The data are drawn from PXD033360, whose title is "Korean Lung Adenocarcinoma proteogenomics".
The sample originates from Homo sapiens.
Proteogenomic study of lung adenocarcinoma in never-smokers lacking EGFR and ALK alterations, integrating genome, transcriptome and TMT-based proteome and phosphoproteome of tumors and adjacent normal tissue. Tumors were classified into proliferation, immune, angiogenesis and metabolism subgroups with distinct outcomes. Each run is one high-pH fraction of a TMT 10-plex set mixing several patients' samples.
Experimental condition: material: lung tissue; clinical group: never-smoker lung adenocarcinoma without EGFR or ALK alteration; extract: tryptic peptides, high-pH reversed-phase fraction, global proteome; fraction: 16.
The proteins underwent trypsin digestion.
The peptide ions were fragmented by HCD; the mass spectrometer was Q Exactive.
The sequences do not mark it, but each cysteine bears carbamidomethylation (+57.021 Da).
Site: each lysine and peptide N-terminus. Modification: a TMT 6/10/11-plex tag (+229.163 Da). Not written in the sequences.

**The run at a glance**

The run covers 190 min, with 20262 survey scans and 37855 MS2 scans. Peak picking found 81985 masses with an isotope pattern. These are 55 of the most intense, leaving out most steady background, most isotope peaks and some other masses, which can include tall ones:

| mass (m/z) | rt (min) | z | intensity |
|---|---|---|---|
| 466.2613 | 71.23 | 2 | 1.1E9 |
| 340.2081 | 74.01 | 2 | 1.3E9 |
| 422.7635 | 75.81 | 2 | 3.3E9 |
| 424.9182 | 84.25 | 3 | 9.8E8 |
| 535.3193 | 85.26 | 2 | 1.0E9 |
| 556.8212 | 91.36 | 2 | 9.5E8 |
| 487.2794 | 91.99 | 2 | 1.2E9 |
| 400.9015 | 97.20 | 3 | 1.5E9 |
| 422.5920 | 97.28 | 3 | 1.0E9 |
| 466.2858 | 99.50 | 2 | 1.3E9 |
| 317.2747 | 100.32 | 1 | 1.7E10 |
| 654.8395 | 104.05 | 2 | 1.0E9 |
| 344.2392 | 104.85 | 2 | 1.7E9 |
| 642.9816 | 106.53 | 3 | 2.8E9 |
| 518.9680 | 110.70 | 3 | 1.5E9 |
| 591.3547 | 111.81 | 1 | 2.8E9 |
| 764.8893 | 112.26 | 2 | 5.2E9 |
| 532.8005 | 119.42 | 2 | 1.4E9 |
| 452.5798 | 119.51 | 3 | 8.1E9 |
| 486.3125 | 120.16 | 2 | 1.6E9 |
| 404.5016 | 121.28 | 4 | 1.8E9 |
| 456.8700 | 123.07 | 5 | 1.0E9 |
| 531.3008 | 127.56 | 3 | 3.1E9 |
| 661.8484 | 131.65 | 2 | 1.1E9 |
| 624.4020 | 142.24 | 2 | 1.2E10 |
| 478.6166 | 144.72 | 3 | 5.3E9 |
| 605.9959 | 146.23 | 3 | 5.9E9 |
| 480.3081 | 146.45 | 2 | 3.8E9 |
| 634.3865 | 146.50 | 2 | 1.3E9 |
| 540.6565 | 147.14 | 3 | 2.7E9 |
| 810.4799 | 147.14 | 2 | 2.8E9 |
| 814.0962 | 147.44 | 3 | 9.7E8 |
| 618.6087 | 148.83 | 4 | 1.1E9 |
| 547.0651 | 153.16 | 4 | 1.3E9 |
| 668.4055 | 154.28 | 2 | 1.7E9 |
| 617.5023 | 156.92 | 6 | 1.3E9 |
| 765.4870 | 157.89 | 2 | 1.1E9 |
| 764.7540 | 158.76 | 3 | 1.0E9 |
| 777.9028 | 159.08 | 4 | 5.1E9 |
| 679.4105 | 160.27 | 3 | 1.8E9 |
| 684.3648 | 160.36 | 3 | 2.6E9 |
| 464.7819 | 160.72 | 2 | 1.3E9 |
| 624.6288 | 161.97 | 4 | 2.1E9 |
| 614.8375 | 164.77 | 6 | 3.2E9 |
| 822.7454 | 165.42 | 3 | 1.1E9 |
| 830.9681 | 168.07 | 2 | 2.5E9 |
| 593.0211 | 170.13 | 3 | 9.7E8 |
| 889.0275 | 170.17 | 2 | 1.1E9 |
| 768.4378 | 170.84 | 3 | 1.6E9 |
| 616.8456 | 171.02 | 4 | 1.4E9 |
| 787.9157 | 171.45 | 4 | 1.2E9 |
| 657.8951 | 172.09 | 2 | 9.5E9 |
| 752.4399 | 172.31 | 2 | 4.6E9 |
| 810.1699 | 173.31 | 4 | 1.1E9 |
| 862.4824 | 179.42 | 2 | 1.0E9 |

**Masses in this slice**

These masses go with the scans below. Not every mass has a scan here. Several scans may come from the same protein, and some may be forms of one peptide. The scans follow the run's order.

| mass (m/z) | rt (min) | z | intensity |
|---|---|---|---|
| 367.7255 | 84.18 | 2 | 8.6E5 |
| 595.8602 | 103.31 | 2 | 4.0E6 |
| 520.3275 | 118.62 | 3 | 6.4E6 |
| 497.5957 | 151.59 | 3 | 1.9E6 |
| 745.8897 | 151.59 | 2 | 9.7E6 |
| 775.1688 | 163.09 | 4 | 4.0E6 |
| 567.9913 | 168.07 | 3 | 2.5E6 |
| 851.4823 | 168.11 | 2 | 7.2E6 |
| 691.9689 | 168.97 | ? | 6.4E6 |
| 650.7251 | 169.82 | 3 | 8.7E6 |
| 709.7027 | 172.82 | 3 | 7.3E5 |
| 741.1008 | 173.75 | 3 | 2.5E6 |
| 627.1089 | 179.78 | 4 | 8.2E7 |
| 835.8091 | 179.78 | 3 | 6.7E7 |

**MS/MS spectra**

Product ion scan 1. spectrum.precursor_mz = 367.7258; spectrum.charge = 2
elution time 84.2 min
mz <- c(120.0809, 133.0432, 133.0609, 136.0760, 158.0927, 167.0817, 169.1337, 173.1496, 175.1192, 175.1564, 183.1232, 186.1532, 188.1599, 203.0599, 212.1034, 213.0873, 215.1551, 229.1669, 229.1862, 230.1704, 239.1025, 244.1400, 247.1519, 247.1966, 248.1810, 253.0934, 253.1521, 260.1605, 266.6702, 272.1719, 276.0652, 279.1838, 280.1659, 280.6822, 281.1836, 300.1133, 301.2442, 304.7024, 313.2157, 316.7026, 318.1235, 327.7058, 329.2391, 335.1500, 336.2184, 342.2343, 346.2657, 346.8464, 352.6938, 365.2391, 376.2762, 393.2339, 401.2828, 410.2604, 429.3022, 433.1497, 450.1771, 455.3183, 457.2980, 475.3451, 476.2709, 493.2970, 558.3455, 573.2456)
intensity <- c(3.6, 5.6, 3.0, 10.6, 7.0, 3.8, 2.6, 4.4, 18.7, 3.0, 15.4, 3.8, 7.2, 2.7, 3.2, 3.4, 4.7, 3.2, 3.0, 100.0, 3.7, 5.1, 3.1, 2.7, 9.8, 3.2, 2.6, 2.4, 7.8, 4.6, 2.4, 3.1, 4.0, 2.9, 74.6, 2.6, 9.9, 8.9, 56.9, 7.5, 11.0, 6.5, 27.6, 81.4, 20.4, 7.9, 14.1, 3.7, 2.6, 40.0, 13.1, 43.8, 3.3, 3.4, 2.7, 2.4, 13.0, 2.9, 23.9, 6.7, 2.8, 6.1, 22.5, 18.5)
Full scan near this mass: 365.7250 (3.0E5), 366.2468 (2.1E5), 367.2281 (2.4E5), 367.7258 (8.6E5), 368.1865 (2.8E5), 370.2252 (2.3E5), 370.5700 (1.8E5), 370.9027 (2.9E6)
Marked peaks: -
Top hit: unidentified

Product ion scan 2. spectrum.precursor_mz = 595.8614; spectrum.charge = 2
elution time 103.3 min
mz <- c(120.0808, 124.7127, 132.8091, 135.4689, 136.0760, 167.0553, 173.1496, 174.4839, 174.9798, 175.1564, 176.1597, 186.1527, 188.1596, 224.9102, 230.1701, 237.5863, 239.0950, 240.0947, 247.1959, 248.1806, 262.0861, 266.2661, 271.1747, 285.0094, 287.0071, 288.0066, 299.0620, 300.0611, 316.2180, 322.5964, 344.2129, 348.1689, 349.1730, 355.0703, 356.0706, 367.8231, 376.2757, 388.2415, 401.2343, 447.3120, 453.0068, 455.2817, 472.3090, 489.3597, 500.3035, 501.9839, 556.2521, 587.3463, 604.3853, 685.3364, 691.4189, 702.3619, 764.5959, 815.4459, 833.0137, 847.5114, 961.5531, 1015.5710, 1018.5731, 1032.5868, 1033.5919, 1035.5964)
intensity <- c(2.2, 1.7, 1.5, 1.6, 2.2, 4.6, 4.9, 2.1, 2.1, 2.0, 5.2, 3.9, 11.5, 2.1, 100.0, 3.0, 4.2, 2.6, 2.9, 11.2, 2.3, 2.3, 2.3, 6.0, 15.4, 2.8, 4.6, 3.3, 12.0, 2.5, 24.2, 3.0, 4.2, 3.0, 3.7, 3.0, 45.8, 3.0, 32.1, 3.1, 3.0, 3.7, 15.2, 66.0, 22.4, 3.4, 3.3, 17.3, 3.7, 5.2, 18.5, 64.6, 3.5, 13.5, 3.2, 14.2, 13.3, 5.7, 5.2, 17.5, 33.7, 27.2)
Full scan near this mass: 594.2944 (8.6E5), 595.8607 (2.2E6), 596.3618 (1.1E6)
Marked peaks:
mz,ion
230.1701,tag ion
316.2180,a1
344.2129,b1
376.2757,y1
401.2343,b2
472.3090,a3
489.3597,y2
500.3035,b3
604.3853,y3
685.3364,b5-NH3
691.4189,y4
702.3619,b5
815.4459,b6
847.5114,y6
Top hit: NGVSDIK
Reliability: secure
Lower-ranked matches: n/a

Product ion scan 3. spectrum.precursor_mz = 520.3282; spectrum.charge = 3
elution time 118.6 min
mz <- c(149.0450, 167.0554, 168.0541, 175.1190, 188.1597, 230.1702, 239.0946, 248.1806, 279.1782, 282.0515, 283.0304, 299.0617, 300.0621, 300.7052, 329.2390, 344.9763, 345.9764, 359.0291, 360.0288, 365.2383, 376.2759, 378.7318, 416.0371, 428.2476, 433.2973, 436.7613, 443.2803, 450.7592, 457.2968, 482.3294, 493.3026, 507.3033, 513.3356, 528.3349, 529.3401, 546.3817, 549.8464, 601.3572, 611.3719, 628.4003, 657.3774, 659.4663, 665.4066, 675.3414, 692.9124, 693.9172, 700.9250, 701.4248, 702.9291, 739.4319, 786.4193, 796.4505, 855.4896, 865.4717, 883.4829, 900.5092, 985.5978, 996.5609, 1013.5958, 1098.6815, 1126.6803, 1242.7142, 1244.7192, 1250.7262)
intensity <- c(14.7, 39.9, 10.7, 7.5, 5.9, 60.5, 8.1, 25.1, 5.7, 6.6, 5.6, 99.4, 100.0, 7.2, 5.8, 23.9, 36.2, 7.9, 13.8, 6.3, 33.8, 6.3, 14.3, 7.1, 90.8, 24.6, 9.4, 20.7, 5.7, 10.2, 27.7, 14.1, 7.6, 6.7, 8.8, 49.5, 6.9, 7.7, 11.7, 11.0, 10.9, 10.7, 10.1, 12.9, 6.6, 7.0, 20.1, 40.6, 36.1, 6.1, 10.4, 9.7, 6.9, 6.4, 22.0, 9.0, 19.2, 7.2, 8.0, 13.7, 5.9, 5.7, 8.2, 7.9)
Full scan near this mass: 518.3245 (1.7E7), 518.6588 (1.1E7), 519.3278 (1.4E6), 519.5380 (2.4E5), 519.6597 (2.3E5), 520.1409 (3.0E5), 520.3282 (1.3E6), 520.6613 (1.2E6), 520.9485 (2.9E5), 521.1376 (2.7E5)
Marked peaks:
mz,ion
230.1702,tag ion
365.2383,y5-NH3++
376.2759,y1
378.7318,b4++
433.2973,y2
450.7592,b6++
482.3294,b2-NH3
507.3033,b7++
546.3817,y3
611.3719,b3-NH3
628.4003,b3
659.4663,y4
739.4319,b4-NH3
796.4505,b5-NH3
883.4829,b6-NH3
900.5092,b6
985.5978,a7
996.5609,b7-NH3
1013.5958,b7
1098.6815,a8
1126.6803,b8
Top hit: LREQGSLLGK
Reliability: secure
Lower-ranked matches: n/a

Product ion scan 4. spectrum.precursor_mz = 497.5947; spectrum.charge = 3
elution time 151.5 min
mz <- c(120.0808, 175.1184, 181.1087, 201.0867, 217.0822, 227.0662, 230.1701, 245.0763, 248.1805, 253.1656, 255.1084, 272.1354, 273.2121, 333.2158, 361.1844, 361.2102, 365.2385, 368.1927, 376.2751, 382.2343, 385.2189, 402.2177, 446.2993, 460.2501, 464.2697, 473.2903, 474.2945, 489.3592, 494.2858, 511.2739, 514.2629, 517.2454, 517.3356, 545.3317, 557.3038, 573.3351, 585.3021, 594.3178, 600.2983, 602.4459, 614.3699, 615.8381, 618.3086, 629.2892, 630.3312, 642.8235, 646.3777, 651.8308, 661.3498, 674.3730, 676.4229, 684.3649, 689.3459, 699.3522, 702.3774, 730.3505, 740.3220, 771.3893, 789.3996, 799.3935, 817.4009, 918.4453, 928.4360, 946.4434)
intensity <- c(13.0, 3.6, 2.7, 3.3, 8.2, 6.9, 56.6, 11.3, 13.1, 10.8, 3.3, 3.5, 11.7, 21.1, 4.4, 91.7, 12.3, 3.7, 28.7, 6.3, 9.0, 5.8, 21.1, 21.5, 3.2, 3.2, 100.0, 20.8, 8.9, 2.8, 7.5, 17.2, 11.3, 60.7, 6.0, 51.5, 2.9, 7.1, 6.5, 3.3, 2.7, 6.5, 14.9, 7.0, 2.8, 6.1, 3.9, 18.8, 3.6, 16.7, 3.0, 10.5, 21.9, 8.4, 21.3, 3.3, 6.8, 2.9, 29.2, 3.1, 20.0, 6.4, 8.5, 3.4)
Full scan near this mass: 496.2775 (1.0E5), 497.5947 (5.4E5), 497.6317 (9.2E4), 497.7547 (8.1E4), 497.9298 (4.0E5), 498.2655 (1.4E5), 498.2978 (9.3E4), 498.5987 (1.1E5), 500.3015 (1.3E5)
Marked peaks:
mz,ion
201.0867,internal AE
217.0822,internal ED-CO
227.0662,internal ED-H2O
230.1701,tag ion
245.0763,internal ED
272.1354,internal RD
333.2158,a1
361.2102,b1
385.2189,internal LRD
446.2993,a2
460.2501,y4
474.2945,b2
514.2629,internal DELR
517.3356,a3
545.3317,b3
573.3351,y5
594.3178,b8++
642.8235,b9-H2O++
646.3777,a4
651.8308,b9++
674.3730,b4
684.3649,y6-H2O
702.3774,y6
771.3893,b5-H2O
789.3996,b5
799.3935,y7-H2O
817.4009,y7
918.4453,b6
928.4360,y8-H2O
946.4434,y8
Top hit: MLAEDELRDAV
Reliability: secure
Lower-ranked matches: n/a

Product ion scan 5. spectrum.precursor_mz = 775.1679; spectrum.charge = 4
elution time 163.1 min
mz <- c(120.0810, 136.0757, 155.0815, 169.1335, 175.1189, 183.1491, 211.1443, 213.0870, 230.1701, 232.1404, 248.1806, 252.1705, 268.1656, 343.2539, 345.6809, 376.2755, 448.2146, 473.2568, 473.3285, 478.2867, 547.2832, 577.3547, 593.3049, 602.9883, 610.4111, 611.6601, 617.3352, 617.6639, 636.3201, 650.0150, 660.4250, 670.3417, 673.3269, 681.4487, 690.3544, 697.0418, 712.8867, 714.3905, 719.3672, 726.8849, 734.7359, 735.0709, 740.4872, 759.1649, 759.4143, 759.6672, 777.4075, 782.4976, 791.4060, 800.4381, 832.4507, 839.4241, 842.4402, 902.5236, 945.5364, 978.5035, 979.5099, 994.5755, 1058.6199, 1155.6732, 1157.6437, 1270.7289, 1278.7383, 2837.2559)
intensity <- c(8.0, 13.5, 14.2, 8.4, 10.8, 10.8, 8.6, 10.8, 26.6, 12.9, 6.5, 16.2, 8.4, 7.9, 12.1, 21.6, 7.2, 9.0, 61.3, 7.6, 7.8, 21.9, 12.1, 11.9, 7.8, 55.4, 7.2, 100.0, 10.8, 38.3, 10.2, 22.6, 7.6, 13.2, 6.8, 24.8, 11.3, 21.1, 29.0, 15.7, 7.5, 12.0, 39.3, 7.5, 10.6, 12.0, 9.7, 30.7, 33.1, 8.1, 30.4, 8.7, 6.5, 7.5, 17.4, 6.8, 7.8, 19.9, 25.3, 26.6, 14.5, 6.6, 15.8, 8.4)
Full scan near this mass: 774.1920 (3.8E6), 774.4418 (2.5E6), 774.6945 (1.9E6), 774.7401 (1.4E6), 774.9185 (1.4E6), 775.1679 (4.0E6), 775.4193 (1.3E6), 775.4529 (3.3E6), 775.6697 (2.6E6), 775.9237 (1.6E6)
Marked peaks:
mz,ion
120.0810,F immonium
175.1189,y1
230.1701,tag ion
232.1404,y2
268.1656,internal PGL
345.6809,b4++
448.2146,y4
547.2832,y5
593.3049,b9++
670.3417,b11++
673.3269,b4-NH3
690.3544,b4
719.3672,y7
726.8849,b12++
759.1649,p-CH4SO++++
759.4143,p-CH4SO++++ isotope
759.6672,p-CH4SO++++ 2nd isotope
791.4060,b13++
832.4507,y8
945.5364,y9
1058.6199,y10
1155.6732,y11
Top hit: CGSRPPPGFPGLETM(+15.99)LPLLLTAVSEGR
Reliability: secure
Lower-ranked matches: n/a

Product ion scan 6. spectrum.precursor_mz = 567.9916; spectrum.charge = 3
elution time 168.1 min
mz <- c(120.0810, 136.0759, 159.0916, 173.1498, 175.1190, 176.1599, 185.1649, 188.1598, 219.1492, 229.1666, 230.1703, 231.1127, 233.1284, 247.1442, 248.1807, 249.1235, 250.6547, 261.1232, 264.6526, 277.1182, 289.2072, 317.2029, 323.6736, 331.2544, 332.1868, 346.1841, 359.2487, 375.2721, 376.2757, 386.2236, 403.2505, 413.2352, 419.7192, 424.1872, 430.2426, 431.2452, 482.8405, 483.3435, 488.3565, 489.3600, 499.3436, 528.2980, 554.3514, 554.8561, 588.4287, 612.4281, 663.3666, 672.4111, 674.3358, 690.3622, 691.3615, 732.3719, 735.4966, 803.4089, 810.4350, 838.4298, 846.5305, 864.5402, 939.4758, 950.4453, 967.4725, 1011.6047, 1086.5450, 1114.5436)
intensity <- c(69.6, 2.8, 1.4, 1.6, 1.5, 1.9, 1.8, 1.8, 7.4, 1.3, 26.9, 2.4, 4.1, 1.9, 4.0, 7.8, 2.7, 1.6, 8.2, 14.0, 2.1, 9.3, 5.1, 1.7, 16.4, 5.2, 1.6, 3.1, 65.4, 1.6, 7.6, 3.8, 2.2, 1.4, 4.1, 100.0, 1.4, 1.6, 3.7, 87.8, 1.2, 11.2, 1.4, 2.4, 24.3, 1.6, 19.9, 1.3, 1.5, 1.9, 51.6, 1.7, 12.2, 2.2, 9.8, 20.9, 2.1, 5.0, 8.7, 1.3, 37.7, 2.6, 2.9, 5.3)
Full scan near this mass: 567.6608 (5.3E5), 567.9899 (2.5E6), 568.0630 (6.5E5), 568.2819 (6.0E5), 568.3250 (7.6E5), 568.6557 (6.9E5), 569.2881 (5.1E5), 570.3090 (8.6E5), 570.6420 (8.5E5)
Marked peaks:
mz,ion
120.0810,F immonium
136.0759,Y immonium
219.1492,internal FV-CO
230.1703,tag ion
233.1284,internal PY-CO
247.1442,internal FV
249.1235,internal FE-CO
261.1232,internal PY
277.1182,internal FE
289.2072,a1
317.2029,b1
359.2487,y1-NH3
376.2757,y1
403.2505,a2
413.2352,b2-H2O
424.1872,internal FEF
431.2452,b2
489.3600,y2
528.2980,b3
588.4287,y3
663.3666,a4
674.3358,b4-NH3
691.3615,b4
735.4966,y4
810.4350,a5
838.4298,b5
846.5305,y5-H2O
864.5402,y5
939.4758,a6
950.4453,b6-NH3
967.4725,b6
1011.6047,y6
1086.5450,a7
1114.5436,b7
Top hit: SNPYFEFVLK
Reliability: secure
Lower-ranked matches: n/a

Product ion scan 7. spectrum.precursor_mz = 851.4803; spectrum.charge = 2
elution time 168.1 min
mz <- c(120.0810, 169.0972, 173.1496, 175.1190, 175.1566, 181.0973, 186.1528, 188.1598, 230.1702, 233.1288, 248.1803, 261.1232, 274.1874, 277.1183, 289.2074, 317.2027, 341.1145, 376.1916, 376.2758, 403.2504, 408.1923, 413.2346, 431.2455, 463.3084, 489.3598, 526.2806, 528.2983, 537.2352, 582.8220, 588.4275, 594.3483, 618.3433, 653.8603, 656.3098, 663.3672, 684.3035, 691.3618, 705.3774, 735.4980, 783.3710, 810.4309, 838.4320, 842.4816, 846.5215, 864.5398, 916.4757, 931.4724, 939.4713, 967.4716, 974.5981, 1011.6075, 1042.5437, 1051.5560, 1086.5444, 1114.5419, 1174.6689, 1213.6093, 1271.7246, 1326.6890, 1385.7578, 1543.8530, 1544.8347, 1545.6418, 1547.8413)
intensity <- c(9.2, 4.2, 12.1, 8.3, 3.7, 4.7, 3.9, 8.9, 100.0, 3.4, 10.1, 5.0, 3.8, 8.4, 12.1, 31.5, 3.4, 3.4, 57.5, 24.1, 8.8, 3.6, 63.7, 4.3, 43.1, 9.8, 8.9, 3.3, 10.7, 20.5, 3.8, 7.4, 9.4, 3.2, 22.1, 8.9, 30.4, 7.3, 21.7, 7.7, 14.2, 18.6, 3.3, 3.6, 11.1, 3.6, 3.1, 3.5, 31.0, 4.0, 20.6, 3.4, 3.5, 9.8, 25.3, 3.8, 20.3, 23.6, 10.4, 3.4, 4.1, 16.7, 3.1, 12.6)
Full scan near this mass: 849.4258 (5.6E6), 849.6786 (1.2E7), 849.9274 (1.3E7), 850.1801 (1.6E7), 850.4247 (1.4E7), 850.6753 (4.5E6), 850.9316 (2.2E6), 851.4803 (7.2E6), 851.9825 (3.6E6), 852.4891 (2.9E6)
The same neutral mass as scan 6, at another charge and at about the same time. Recurring here: that scan's b6, b7, y1, y2, y3, y4, y5 and y6.
Marked peaks:
mz,ion
120.0810,F immonium
230.1702,tag ion
233.1288,internal PY-CO
261.1232,internal PY
277.1183,internal FE
289.2074,a1
317.2027,b1
376.2758,y1
403.2504,a2
408.1923,internal PYF
413.2346,b2-H2O
431.2455,b2
489.3598,y2
528.2983,b3
537.2352,internal PYFE
588.4275,y3
663.3672,a4
684.3035,internal PYFEF
691.3618,b4
735.4980,y4
783.3710,internal PYFEFV
810.4309,a5
838.4320,b5
842.4816,p-H2O++
846.5215,y5-H2O
864.5398,y5
939.4713,a6
967.4716,b6
1011.6075,y6
1086.5444,a7
1114.5419,b7
1174.6689,y7
1213.6093,b8
1271.7246,y8
1326.6890,b9
1385.7578,y9
Top hit: SNPYFEFVLK
Reliability: secure
Lower-ranked matches: n/a

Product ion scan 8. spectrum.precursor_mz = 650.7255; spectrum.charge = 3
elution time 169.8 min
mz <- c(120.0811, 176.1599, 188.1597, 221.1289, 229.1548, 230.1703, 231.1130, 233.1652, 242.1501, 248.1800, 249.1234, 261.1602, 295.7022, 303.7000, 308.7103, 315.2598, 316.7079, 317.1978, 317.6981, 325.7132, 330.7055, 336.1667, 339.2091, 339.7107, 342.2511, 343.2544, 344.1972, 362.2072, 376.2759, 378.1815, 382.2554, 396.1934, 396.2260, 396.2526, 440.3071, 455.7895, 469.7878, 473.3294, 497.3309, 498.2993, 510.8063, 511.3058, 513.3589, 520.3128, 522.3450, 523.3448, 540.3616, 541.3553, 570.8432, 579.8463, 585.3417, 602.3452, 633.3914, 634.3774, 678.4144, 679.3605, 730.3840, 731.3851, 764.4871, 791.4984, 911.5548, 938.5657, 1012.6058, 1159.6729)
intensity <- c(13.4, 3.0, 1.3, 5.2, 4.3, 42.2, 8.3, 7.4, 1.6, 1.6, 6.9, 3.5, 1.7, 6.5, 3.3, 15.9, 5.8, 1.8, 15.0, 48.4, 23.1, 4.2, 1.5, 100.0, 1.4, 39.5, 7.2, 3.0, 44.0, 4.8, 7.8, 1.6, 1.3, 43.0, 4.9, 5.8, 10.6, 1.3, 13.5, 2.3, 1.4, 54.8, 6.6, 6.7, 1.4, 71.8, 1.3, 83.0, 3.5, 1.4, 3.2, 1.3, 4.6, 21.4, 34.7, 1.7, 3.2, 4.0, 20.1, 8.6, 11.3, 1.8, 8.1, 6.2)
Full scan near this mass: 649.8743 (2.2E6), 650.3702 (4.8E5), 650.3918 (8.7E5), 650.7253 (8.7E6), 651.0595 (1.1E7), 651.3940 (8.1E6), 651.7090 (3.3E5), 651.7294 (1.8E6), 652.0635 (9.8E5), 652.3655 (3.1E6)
Marked peaks:
mz,ion
120.0811,F immonium
221.1289,internal FT-CO
230.1703,tag ion
231.1130,internal FT-H2O
233.1652,internal LF-CO
242.1501,internal IQ
249.1234,internal FT
261.1602,internal LF
315.2598,a1
330.7055,b4-H2O++
336.1667,internal PTH
339.7107,b4++
343.2544,b1
344.1972,internal LFT-H2O
362.2072,internal LFT
376.2759,y1
378.1815,internal FTF-H2O
396.1934,internal FTF
396.2526,b5++
440.3071,b2
469.7878,b6++
511.3058,b7-H2O++
513.3589,a3
520.3128,b7++
523.3448,y2
541.3553,b3
633.3914,y3-H2O
634.3774,y3-NH3
678.4144,b4
764.4871,y4
791.4984,b5
911.5548,y5
938.5657,b6
1012.6058,y6
1159.6729,y7
Top hit: IPTHLFTFIQFK
Reliability: secure
Lower-ranked matches: n/a

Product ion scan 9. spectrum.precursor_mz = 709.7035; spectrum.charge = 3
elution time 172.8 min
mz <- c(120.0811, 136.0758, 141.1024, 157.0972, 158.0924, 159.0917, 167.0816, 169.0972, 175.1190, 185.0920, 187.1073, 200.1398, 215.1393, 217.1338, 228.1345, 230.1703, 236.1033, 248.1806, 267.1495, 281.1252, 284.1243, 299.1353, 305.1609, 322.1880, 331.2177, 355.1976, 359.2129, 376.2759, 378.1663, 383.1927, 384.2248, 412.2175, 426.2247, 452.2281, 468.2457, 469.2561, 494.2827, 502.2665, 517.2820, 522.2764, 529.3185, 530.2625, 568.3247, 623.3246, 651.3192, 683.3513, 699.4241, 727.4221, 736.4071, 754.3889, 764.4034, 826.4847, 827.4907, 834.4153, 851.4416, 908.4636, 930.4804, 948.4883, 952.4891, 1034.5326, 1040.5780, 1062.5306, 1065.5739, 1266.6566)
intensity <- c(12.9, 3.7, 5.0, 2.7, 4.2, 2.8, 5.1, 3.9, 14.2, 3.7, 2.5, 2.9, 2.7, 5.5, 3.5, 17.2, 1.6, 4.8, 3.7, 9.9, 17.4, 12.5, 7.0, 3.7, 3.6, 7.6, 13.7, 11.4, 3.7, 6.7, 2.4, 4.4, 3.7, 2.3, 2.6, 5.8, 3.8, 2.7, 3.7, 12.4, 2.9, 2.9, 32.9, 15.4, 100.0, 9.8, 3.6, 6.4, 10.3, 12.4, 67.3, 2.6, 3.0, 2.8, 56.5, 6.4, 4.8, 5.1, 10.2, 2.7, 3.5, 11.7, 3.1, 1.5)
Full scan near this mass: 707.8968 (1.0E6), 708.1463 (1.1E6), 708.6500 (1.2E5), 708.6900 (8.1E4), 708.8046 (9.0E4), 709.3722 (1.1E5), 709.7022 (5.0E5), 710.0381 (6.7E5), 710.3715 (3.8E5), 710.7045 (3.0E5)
Marked peaks:
mz,ion
120.0811,F immonium
136.0758,Y immonium
141.1024,internal PA-CO
157.0972,internal PS-CO
158.0924,y1-NH3
167.0816,internal PS-H2O
169.0972,internal PA
175.1190,y1
185.0920,internal PS
200.1398,internal NL-CO
215.1393,internal LT
228.1345,internal NL
230.1703,tag ion
281.1252,internal PSN-H2O
284.1243,internal PAD
299.1353,internal PSN
305.1609,y2-NH3
322.1880,y2
331.2177,a1
359.2129,b1
383.1927,internal PADV
412.2175,internal IPSN
426.2247,y7++
452.2281,y3-NH3
469.2561,y3
494.2827,a2
522.2764,b2
530.2625,internal PADVF
568.3247,y4
623.3246,a3
651.3192,b3
683.3513,y5
736.4071,a4
754.3889,y6
764.4034,b4
834.4153,y7-NH3
851.4416,y7
930.4804,b6-H2O
948.4883,b6
952.4891,y8
1034.5326,a7
1062.5306,b7
1065.5739,y9
1266.6566,y11
Top hit: EYEIPSNLTPADVFFR
Reliability: secure
Lower-ranked matches: n/a

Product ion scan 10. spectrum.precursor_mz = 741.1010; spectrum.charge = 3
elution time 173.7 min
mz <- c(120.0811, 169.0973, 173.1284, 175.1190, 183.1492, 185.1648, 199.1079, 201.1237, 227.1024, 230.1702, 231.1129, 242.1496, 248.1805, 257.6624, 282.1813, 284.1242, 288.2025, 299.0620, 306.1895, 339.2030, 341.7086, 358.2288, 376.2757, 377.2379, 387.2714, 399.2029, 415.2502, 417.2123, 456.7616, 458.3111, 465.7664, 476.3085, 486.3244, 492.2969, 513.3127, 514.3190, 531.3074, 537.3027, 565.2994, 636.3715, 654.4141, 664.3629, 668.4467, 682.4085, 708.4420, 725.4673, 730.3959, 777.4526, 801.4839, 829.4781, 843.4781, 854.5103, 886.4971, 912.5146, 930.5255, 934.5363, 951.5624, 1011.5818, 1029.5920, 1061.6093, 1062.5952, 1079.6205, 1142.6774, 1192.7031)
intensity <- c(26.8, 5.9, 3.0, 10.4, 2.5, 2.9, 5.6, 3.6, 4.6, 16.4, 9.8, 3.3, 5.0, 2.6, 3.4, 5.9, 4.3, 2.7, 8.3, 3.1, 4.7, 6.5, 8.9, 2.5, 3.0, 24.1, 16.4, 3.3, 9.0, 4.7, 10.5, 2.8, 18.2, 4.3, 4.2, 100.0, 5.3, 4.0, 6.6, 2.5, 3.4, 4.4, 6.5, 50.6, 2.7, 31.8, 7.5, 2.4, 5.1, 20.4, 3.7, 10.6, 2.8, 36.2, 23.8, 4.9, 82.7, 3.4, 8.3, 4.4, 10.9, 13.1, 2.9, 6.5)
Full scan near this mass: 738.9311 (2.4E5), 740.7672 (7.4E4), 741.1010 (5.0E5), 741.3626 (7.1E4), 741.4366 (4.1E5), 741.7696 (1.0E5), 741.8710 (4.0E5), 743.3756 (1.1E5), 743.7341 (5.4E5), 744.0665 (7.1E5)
Marked peaks:
mz,ion
120.0811,F immonium
169.0973,internal PA
173.1284,internal TV-CO
175.1190,y1
199.1079,internal PE-CO
201.1237,internal TV
227.1024,internal PE
230.1702,tag ion
242.1496,internal LQ
282.1813,internal PLA
284.1242,internal PEG
288.2025,y2
339.2030,internal LQP
358.2288,b1
387.2714,y3
415.2502,b2
417.2123,internal PAFT
458.3111,y4
486.3244,a3
514.3190,b3
531.3074,y10-H2O++
565.2994,internal PEGPLA
654.4141,a5
668.4467,y6
682.4085,b5
708.4420,y7-NH3
725.4673,y7
801.4839,a6
829.4781,b6
854.5103,y8
912.5146,b7-H2O
930.5255,b7
934.5363,y9-NH3
951.5624,y9
1011.5818,b8-H2O
1029.5920,b8
1061.6093,y10-H2O
1062.5952,y10-NH3
1079.6205,y10
1142.6774,b9
1192.7031,y11
Top hit: QGVPAFTVLQPEGPLAVLR
Reliability: secure
Lower-ranked matches: n/a

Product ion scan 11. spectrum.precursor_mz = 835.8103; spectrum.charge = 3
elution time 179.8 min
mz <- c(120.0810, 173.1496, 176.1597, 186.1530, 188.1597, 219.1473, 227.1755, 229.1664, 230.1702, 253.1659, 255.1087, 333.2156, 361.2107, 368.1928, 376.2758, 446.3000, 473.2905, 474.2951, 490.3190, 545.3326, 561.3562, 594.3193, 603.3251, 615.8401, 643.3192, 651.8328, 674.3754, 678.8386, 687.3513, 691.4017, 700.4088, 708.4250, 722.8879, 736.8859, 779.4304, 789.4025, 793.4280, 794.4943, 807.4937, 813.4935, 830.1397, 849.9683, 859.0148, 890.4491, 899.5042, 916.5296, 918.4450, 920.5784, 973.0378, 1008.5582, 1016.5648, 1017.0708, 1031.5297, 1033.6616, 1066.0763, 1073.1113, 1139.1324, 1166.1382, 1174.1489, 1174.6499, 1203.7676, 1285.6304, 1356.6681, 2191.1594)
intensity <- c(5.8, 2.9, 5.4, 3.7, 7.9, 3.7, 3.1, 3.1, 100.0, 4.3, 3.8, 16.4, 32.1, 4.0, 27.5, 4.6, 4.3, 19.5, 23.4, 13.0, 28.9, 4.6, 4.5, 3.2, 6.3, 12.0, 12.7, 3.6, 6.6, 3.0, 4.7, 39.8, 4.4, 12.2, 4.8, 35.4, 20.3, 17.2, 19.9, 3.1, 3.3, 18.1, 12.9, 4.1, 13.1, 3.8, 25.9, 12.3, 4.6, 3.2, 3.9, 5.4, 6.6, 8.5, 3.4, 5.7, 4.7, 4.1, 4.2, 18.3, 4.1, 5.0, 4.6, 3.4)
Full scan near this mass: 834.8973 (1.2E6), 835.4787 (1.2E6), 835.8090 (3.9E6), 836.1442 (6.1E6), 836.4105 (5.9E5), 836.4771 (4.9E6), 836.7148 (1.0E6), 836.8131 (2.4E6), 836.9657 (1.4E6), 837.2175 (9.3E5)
Against scan 4, the neutral mass is about 1014.65 Da heavier. Recurring here: that scan's b1, b2, b3, b4, b5, b6, b8++ and b9++.
Marked peaks:
mz,ion
120.0810,F immonium
227.1755,internal LL
230.1702,tag ion
333.2156,a1
361.2107,b1
376.2758,y1
446.3000,a2
473.2905,y2-NH3
474.2951,b2
490.3190,y2
545.3326,b3
561.3562,y3
594.3193,b8++
643.3192,b9-NH3++
651.8328,b9++
674.3754,b4
678.8386,b10-NH3++
687.3513,b10++
691.4017,y4-NH3
708.4250,y4
736.8859,b11++
789.4025,b5
793.4280,b12++
794.4943,y12++
807.4937,y5
830.1397,p-NH3+++
849.9683,b13++
859.0148,y13++
890.4491,a6
899.5042,b14++
916.5296,y14++
918.4450,b6
920.5784,y6
973.0378,b15++
1008.5582,b16++
1016.5648,y16++
1017.0708,y16++ isotope
1031.5297,b7
1033.6616,y7
1073.1113,y17++
1203.7676,y9
1285.6304,b9-NH3
1356.6681,b10-NH3
Top hit: MLAEDELRDAVLLVFANK
Reliability: secure
Lower-ranked matches: n/a

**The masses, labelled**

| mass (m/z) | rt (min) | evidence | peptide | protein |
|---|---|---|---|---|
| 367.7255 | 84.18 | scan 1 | unlabelled | - |
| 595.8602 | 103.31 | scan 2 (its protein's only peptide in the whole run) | NGVSDIK | PRKACB (rests on one peptide) |
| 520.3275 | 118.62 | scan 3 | LREQGSLLGK | CAD |
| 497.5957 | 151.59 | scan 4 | MLAEDELRDAV | ARF1 (or a close relative) |
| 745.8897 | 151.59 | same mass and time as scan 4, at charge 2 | MLAEDELRDAV | ARF1 (or a close relative) |
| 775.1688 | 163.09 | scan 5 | CGSRPPPGFPGLETM(+15.99)LPLLLTAVSEGR | CAD |
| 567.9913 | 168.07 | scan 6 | SNPYFEFVLK | NUP133 |
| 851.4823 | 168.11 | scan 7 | SNPYFEFVLK | NUP133 |
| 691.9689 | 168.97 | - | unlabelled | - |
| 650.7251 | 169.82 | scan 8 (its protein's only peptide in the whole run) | IPTHLFTFIQFK | RO60 (rests on one peptide) |
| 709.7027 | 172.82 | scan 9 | EYEIPSNLTPADVFFR | NUP133 |
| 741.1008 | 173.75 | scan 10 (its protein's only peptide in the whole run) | QGVPAFTVLQPEGPLAVLR | FPGS (rests on one peptide) |
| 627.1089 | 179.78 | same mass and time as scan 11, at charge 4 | MLAEDELRDAVLLVFANK | ARF1 (or a close relative) |
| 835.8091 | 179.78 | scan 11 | MLAEDELRDAVLLVFANK | ARF1 (or a close relative) |

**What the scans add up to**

- Scans 3 and 5: 2 peptides of Multifunctional protein CAD (CAD, P27708). These scans cover residues 128-137 and 1696-1722 of its 2225 residues.
- Scans 4 and 11: 2 peptides of ADP-ribosylation factor 1 (ARF1, P84077). These scans cover residues 110-127 of its 181 residues. Each could also come from a close relative.
- Scans 6, 7 and 9: 2 peptides of Nuclear pore complex protein Nup133 (NUP133, Q8WUM0). These scans cover residues 676-691 and 1136-1145 of its 1156 residues.